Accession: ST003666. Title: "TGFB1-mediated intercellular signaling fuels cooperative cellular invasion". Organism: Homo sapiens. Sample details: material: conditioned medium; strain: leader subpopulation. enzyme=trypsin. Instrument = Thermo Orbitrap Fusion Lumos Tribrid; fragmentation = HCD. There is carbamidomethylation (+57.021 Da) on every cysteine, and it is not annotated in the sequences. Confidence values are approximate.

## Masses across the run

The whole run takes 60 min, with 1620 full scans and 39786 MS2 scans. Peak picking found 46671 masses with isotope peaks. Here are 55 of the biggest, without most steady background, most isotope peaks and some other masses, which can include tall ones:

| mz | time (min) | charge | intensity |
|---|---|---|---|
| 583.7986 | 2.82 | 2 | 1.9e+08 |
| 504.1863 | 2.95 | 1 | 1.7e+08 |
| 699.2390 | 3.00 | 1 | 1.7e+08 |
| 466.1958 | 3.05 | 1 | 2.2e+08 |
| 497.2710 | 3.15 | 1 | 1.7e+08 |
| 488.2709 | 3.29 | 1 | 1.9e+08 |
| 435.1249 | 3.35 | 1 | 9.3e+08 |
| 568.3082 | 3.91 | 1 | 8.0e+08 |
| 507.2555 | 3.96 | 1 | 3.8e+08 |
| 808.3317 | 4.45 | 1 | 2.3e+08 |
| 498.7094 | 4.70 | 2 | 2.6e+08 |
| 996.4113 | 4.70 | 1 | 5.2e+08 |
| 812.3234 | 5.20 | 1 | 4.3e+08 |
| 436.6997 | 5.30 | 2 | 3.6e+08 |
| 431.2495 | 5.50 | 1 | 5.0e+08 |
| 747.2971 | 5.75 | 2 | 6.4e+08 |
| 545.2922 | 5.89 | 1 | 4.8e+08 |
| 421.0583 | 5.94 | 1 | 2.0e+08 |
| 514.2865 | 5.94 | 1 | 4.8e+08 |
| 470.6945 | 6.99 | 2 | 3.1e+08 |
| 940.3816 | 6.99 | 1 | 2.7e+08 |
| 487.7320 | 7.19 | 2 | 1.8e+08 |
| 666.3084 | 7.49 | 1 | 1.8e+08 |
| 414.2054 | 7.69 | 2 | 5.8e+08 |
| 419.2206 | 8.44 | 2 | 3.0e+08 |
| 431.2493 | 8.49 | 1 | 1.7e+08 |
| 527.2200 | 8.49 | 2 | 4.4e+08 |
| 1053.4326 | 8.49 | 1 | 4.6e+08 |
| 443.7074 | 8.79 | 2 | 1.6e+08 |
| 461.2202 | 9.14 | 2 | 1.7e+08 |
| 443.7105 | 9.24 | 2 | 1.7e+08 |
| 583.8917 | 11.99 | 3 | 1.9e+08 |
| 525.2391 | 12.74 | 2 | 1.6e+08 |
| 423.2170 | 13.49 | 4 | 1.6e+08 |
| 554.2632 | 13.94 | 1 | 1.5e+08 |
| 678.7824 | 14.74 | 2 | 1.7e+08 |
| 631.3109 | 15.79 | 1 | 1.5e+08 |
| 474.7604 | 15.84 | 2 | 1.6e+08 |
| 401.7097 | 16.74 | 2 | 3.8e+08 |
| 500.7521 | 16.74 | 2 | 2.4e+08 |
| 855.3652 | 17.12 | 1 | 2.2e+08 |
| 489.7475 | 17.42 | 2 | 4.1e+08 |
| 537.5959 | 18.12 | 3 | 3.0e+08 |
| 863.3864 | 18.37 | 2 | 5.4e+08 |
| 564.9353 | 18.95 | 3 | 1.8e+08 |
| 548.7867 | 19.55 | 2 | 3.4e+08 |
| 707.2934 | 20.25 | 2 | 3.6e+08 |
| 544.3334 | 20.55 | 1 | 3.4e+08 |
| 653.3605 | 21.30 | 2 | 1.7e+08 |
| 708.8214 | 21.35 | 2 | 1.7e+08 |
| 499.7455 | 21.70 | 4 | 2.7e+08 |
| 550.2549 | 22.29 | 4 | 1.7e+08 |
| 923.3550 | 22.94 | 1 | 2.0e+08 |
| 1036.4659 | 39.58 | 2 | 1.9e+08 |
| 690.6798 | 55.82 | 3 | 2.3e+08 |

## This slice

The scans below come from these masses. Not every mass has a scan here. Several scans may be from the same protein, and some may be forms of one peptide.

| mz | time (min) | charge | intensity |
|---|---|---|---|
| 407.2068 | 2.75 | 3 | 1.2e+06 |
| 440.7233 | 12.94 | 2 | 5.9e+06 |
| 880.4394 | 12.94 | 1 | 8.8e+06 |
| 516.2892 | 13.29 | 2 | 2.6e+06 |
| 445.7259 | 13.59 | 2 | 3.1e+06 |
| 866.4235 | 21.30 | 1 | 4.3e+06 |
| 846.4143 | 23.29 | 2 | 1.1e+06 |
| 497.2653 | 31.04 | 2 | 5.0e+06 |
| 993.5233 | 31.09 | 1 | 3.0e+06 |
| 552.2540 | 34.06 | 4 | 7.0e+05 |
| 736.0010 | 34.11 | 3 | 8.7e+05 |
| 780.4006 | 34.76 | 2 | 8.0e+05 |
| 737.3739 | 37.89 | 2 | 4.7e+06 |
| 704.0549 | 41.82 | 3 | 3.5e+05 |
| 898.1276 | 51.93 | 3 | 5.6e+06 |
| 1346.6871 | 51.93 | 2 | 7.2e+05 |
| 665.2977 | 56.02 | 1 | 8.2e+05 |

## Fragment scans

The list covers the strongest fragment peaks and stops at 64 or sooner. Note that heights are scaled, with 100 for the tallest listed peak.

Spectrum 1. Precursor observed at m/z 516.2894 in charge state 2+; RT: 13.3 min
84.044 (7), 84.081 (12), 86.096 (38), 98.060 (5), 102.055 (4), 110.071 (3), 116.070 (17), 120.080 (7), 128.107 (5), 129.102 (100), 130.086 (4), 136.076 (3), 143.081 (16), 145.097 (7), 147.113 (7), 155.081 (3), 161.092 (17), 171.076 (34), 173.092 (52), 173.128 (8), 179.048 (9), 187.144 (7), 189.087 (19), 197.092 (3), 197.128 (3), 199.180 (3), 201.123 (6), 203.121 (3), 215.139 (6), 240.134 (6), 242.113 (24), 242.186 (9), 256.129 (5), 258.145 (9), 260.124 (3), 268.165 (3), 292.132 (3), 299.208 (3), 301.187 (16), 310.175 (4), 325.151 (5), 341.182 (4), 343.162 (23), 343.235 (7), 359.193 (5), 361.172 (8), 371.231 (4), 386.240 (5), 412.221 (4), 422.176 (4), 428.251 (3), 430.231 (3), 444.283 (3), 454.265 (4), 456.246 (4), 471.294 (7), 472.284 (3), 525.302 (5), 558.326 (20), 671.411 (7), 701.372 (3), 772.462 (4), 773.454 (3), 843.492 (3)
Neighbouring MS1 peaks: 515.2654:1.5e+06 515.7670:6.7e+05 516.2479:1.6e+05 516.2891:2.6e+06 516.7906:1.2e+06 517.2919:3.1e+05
Peptide: STATISGLKPG (prob. 99%)
Protein: Fibronectin (FN1, P02751)
Peak assignments:
y2	173.092
L/I immonium	86.096
b2-18	171.076
b3-18	242.113
b4-18	343.162
y6	558.326
b2	189.087
a2	161.092
y3	301.187
K-17 immonium	84.081
internal ISG	258.145
internal LK	242.186
internal IS-28	173.128
b4	361.172
internal TI-28	187.144
y7	671.411
y5	471.294
internal IS	201.123
internal ISG-18	240.134
internal TI	215.139
internal SGLK	386.240
internal TISG	359.193
y5-17	454.265
b5-18	456.246
internal ISGL	371.231
y8	772.462
internal GLK	299.208
y2-18	155.081
b3	260.124
internal TI-18	197.128
y9	843.492

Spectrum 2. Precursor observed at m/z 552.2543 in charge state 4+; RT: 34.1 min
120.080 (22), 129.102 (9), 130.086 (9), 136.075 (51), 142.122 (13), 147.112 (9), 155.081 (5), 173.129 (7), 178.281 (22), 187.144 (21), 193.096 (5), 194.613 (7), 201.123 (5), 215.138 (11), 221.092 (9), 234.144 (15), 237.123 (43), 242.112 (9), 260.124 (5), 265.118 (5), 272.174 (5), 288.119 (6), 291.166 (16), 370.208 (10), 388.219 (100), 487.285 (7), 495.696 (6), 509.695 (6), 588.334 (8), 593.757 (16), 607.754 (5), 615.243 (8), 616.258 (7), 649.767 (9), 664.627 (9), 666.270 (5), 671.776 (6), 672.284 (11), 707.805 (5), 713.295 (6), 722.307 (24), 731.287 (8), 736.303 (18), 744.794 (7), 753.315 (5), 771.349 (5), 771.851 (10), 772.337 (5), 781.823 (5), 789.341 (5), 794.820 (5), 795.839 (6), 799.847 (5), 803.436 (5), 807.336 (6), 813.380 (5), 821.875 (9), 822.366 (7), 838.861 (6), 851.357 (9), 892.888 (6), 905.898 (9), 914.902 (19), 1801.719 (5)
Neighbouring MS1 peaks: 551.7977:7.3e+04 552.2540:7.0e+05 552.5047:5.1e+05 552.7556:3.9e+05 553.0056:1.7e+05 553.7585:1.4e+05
Peptide: ITYGETGGNSPVQEFTVPGSK, carrying a calcium ion in place of two protons (+37.947 Da) at an undetermined site (prob. 90%)
Protein: Fibronectin (FN1, P02751)
Peak assignments:
y4	388.219
Y immonium	136.075
internal TY-28	237.123
F immonium	120.080
a2	187.144
y18^2	914.902
y3	291.166
y2	234.144
b2	215.138
y15^2 13C	771.851
y4-18	370.208
internal YG	221.092
y1	147.112
internal PGS	242.112
y1-18	129.102
y18-18^2	905.898
y16^2	821.875
y1-17	130.086
y6	588.334
internal TV-28	173.129
y5	487.285
y4^2	194.613
internal GET	288.119
y15^2	771.349
internal TY	265.118
internal PG	155.081
internal TV	201.123
internal YG-28	193.096

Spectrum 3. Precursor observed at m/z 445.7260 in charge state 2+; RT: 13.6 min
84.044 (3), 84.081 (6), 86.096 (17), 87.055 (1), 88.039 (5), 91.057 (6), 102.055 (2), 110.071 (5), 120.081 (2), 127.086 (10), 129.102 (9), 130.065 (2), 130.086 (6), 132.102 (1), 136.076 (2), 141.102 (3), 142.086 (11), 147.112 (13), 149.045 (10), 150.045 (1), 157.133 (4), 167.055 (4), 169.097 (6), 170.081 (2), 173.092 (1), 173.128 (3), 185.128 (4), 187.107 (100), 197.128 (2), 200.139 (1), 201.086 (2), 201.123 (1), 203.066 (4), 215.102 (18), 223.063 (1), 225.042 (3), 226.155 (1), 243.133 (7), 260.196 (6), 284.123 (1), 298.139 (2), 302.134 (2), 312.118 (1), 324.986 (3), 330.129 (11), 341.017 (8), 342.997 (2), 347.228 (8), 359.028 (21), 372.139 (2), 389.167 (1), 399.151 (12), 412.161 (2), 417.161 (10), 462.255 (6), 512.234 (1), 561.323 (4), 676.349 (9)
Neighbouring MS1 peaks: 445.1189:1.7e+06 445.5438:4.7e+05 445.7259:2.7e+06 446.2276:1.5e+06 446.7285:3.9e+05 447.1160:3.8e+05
Peptide: DVDVDSIK (prob. 99%)
Protein: Fibronectin (FN1, P02751)
Peak assignments:
a2	187.107
b2	215.102
L/I immonium	86.096
y1	147.112
b3	330.129
internal DVDS	417.161
y6	676.349
y1-18	129.102
y3	347.228
y2	260.196
y1-17	130.086
y4	462.255
K-17 immonium	84.081
a1	88.039
y5	561.323
internal DS	203.066
internal SI-28	173.128
a3	302.134
b3-18	312.118
internal SI	201.123

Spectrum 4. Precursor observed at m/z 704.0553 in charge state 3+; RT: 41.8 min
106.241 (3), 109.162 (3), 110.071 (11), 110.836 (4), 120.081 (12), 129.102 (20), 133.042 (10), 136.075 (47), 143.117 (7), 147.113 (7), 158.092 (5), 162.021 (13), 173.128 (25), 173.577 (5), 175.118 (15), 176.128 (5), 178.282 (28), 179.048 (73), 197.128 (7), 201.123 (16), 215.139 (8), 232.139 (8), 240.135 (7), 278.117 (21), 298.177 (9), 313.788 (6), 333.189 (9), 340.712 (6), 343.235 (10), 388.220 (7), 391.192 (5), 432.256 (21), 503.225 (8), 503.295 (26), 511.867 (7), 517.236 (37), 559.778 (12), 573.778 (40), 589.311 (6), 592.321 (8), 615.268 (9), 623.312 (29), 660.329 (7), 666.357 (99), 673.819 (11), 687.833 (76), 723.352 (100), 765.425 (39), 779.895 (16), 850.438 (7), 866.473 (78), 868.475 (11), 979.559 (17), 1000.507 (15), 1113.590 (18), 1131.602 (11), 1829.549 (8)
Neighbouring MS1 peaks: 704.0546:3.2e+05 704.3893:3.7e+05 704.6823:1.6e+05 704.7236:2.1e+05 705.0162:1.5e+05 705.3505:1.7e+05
Peptide: ISGLKPGVDYTITVYAVTGR (prob. 99%)
Protein: Fibronectin (FN1, P02751)
Peak assignments:
y6	666.357
y8	866.473
Y immonium	136.075
y7	765.425
y5	503.295
a2	173.128
y4	432.256
b11-18	1113.590
y9	979.559
b2	201.123
y1	175.118
b11	1131.602
y3	333.189
y2	232.139
b3-18	240.135
y1-17	158.092

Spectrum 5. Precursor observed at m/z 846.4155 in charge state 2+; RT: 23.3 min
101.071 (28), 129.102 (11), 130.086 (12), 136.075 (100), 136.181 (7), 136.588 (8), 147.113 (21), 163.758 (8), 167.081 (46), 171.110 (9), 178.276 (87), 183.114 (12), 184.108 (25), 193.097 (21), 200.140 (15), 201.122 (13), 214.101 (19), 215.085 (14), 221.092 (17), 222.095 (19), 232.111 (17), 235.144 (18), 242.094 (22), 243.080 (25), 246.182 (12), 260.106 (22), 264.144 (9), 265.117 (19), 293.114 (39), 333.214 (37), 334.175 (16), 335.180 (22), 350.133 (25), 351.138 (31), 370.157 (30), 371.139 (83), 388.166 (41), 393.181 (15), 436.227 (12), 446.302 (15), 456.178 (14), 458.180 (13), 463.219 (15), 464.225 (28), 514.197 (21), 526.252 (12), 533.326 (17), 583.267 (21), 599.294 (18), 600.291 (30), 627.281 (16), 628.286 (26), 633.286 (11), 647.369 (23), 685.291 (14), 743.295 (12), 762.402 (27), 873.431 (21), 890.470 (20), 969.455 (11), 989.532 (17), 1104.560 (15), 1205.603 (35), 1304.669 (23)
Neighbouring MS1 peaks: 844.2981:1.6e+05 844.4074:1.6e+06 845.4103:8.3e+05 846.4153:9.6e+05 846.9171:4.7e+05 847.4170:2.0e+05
Peptide: QMQVTDVQDNSISVK (prob. 99%)
Protein: Fibronectin (FN1, P02751)
Peak assignments:
b3-17	371.139
b3	388.166
y3	333.214
y11	1205.603
b3-18	370.157
a1	101.071
y7	762.402
b2-17	243.080
y6	647.369
y12	1304.669
b2	260.106
b2-18	242.094
y8-17	873.431
y1	147.113
y8	890.470
y5	533.326
a2	232.111
y9	989.532
y10	1104.560
y4	446.302
b6-18	685.291
y1-17	130.086
y2	246.182
y1-18	129.102

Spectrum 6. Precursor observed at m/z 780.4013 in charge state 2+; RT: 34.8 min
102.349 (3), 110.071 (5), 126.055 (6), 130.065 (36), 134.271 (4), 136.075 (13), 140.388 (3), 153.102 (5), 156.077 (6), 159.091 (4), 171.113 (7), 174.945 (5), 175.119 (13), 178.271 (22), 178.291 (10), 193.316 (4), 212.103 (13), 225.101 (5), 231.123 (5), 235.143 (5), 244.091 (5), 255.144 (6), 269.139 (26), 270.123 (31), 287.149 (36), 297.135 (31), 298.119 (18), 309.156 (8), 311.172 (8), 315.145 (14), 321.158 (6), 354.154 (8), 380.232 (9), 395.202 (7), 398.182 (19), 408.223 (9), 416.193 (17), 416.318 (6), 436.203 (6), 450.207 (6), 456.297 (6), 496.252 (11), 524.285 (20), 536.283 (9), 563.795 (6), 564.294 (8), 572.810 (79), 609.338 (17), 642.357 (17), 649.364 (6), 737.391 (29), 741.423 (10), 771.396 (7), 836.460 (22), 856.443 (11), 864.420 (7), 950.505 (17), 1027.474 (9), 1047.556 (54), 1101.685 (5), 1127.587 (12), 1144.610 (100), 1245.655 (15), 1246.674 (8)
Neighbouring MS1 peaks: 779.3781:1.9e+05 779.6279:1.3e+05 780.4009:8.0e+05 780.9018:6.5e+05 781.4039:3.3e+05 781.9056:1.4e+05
Peptide: QWTPPNVQLTGYR (prob. 99%)
Protein: Fibronectin (FN1, P02751)
Peak assignments:
y10	1144.610
y10^2	572.810
y9	1047.556
a2	287.149
b2-18	297.135
y6	737.391
y7	836.460
y9^2	524.285
b3-18	398.182
b2-17	298.119
y8	950.505
y5	609.338
b3	416.193
y11	1245.655
b2	315.145
internal PN	212.103
Y immonium	136.075
y1	175.119
y10-17	1127.587
y4	496.252
internal PPNVQ	536.283
internal PPNV	408.223
y10-17^2	564.294
internal PPN	309.156
internal PNV	311.172
y3	395.202
precursor-18^2	771.396
y2-17	321.158
internal PPNVQL	649.364
W immonium	159.091

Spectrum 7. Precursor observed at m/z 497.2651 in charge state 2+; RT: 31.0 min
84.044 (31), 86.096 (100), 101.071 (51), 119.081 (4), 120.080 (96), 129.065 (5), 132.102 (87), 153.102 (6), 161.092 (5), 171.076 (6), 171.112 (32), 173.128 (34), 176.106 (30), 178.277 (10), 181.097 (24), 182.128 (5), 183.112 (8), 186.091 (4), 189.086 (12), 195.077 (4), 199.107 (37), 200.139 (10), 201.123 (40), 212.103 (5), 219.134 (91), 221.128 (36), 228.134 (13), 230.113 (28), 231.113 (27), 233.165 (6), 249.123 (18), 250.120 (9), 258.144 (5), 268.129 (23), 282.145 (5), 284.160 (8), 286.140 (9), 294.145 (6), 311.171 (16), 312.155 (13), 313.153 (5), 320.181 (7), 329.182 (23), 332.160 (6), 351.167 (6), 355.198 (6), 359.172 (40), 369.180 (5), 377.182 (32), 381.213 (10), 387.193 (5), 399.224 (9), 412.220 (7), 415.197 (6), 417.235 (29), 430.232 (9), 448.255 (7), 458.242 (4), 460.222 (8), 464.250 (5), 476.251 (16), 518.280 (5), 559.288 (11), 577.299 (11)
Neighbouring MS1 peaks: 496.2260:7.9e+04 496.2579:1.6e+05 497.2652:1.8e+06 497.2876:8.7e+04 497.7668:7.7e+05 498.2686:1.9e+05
Peptide: FTQVTPTSL (prob. 99%)
Protein: Fibronectin (FN1, P02751)
Peak assignments:
L/I immonium	86.096
F immonium	120.080
y2	219.134
y1	132.102
Q immonium	101.071
y2-18	201.123
b3-18	359.172
internal TP	199.107
a2	221.128
b3	377.182
internal TP-28	171.112
Q-17 immonium	84.044
y4	417.235
internal TQ	230.113
b2-18	231.113
internal TP-18	181.097
internal PTS-18	268.129
internal TQV	329.182
b2	249.123
b4	476.251
internal TQV-18	311.171
internal QV	228.134
internal TS	189.086
b5	577.299
b5-18	559.288
internal QV-28	200.139
y4-18	399.224
internal PTS	286.140
internal TQVT	430.232
y3	320.181
a4	448.255
internal TS-18	171.076
y5	518.280
internal TQ-18	212.103
internal TS-28	161.092
b4-18	458.242

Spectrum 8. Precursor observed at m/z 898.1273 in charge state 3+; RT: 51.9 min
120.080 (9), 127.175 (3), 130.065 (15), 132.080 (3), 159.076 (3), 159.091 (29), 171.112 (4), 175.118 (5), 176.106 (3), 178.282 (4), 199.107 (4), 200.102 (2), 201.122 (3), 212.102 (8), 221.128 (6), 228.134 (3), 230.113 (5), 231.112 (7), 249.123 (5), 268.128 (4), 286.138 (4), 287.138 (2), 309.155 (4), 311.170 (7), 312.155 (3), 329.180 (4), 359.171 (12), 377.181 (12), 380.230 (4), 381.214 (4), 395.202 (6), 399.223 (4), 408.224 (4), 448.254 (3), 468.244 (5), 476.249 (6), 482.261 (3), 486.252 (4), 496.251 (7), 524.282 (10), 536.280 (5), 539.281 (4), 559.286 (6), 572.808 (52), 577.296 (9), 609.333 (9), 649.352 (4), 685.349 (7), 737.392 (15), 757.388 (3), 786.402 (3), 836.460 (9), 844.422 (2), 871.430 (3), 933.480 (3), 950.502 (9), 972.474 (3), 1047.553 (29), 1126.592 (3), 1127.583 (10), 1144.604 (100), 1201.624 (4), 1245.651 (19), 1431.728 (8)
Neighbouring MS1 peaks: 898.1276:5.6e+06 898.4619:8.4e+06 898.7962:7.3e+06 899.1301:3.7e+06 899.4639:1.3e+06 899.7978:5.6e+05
Relative to scan 6, this peptide measures about 1132.57 Da heavier. The peaks in common include that scan's y6, y7, y8, y9, y9^2, y10, y10^2 and y11.
Peptide: FTQVTPTSLSAQWTPPNVQLTGYR (prob. 99%)
Protein: Fibronectin (FN1, P02751)
Peak assignments:
y10	1144.604
y10^2	572.808
y9	1047.553
W immonium	159.091
y11	1245.651
y6	737.392
b3-18	359.171
b3	377.181
y9^2	524.282
y10-17	1127.583
y8	950.502
F immonium	120.080
y7	836.460
y5	609.333
b5	577.296
y12	1431.728
internal PN	212.102
y4	496.251
b2-18	231.112
internal PNV	311.170
b5-18	559.286
a2	221.128
b4	476.249
y3	395.202
internal TQ	230.113
internal PPNVQ	536.280
b2	249.123
y1	175.118
internal PTS-18	268.128
internal TP-28	171.112
internal PTSLS	486.252
internal PTS	286.138
internal TP	199.107
internal VTPT	399.223
internal TQV	329.180
internal PPNV	408.224
internal PPN	309.155
y8-17	933.480
a4	448.254
internal QV	228.134
b7-18	757.388
y10-18	1126.592
internal SA	159.076
internal VT	201.122
internal AQ	200.102
b8-18	844.422

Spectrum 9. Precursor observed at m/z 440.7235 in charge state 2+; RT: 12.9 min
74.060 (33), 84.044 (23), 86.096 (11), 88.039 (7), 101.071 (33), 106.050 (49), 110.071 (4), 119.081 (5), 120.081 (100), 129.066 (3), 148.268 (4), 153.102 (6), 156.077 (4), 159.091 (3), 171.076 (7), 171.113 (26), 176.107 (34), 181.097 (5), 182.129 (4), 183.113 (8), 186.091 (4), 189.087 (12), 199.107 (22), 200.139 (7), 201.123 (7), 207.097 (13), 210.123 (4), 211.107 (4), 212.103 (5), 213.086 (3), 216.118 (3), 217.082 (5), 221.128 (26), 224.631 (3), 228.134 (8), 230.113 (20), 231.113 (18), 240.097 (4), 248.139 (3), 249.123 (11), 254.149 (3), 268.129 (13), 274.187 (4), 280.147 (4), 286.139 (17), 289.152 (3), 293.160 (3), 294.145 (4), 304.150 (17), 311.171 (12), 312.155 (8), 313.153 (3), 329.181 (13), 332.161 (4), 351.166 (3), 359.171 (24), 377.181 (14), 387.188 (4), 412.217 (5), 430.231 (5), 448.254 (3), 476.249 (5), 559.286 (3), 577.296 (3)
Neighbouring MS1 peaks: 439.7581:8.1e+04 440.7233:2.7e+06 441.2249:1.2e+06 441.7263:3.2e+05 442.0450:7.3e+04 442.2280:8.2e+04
Against scan 7, the neutral mass is about 113.08 Da lighter. Recurring here: that scan's b2, b3, b4 and b5. Moved by the same mass: that scan's y2 to 106.050 (y1 here), y3 to 207.097 (y2 here), y4 to 304.150 (y3 here).
Peptide: FTQVTPTS (prob. 99%)
Protein: Fibronectin (FN1, P02751)
Peak assignments:
F immonium	120.081
y1	106.050
T immonium	74.060
Q immonium	101.071
a2	221.128
internal TP-28	171.113
b3-18	359.171
Q-17 immonium	84.044
internal TP	199.107
internal TQ	230.113
b2-18	231.113
y3	304.150
y3-18	286.139
b3	377.181
y2	207.097
internal TQV	329.181
internal TQV-18	311.171
y2-18	189.087
b2	249.123
internal VT-18	183.113
internal QV	228.134
internal VT	201.123
internal QV-28	200.139
y1-18	88.039
b4	476.249
internal TP-18	181.097
internal TQVT	430.231
internal TQ-18	212.103
y4-18	387.188
a4	448.254
b5	577.296
b5-18	559.286

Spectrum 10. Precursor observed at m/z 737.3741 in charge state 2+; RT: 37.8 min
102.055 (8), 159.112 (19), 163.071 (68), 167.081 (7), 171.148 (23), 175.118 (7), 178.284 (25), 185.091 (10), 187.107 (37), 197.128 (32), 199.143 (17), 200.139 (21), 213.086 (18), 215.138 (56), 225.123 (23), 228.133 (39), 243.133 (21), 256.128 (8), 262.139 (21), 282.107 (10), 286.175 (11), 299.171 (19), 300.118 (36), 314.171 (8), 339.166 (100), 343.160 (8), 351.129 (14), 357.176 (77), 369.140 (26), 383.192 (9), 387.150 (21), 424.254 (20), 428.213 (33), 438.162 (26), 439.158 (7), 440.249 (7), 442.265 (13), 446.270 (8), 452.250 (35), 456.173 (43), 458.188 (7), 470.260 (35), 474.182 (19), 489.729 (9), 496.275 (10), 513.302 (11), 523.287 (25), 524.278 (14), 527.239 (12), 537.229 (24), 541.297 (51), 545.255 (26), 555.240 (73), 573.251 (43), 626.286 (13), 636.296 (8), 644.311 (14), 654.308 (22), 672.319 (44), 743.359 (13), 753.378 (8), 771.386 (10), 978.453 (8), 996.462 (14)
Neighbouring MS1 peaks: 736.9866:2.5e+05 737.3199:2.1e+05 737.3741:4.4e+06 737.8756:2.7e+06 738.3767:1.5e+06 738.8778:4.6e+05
Peptide: EINLAPDSSSVVVSG (prob. 99%)
Protein: Fibronectin (FN1, P02751)
Peak assignments:
b3-18	339.166
b3	357.176
y2	163.071
a2	215.138
b5	541.297
internal PDSSSV	573.251
internal PDS	300.118
b4-18	452.250
b4	470.260
b5-18	523.287
b2-18	225.123
b2	243.133
internal PDSS	387.150
y3	262.139
internal NLA	299.171
internal PDSSS	474.182
b10-18	996.462
y5-18	442.265
a5	513.302
internal SVV	286.175
internal PDS-18	282.107
a1	102.055
b7	753.378

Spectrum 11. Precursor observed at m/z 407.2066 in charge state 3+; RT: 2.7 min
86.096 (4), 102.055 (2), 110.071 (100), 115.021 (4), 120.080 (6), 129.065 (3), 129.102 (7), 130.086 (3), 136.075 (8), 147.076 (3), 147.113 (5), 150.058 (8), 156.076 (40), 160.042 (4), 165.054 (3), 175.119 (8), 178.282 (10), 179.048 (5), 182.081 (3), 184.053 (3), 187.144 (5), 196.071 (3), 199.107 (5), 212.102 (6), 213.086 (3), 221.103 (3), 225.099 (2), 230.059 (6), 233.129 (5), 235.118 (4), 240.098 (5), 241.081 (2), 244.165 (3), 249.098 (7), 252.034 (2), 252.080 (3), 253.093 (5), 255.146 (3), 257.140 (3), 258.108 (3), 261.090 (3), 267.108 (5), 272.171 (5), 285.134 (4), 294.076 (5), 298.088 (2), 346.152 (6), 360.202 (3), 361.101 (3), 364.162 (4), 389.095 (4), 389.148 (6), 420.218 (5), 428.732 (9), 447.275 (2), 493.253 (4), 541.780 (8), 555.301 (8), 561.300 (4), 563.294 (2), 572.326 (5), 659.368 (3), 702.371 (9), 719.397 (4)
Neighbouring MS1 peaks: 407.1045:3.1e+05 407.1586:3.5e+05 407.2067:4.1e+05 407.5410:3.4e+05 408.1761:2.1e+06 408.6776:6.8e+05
Peptide: HPEHFSGRPR (prob. 99%)
Protein: Fibronectin (FN1, P02751)
Peak assignments:
H immonium	110.071
y7^2	428.732
y6-17	702.371
y5-17	555.301
y9^2	541.780
y1	175.119
internal EH-18	249.098
b3-18	346.152
F immonium	120.080
y5	572.326
y2	272.171
internal EH	267.108
y7-17^2	420.218
y6	719.397
y8^2	493.253
internal HF	285.134
b2	235.118
b3	364.162
internal HF-28	257.140
y6^2	360.202
y2-17	255.146
E immonium	102.055

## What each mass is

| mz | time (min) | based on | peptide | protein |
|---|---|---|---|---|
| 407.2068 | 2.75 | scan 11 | HPEHFSGRPR | FN1 |
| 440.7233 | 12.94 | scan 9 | FTQVTPTS | FN1 |
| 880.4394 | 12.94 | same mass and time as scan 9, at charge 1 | FTQVTPTS | FN1 |
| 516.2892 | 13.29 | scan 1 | STATISGLKPG | FN1 |
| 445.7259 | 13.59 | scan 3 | DVDVDSIK | FN1 |
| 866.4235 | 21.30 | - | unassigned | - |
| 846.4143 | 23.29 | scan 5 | QMQVTDVQDNSISVK | FN1 |
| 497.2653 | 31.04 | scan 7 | FTQVTPTSL | FN1 |
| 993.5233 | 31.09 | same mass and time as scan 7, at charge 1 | FTQVTPTSL | FN1 |
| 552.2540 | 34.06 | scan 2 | ITYGETGGNSPVQEFTVPGSK + a calcium ion in place of two protons (+37.947 Da) (site open) | FN1 |
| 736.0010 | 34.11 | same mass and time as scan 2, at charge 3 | ITYGETGGNSPVQEFTVPGSK and a calcium ion in place of two protons (+37.947 Da), position not fixed by the fragments | FN1 |
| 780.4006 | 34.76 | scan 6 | QWTPPNVQLTGYR | FN1 |
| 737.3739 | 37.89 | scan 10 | EINLAPDSSSVVVSG | FN1 |
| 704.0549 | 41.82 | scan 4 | ISGLKPGVDYTITVYAVTGR | FN1 |
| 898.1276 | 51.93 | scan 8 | FTQVTPTSLSAQWTPPNVQLTGYR | FN1 |
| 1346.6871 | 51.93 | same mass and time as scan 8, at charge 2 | FTQVTPTSLSAQWTPPNVQLTGYR | FN1 |
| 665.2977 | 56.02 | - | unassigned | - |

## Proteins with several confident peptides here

- Scans 1, 2, 3, 4, 5, 6, 7, 8, 9, 10 and 11: 11 peptides of Fibronectin (FN1, P02751). These scans cover residues 1484-1493, 1571-1615, 1638-1652, 1733-1740, 1821-1844 and 1858-1872 of its 2477 residues.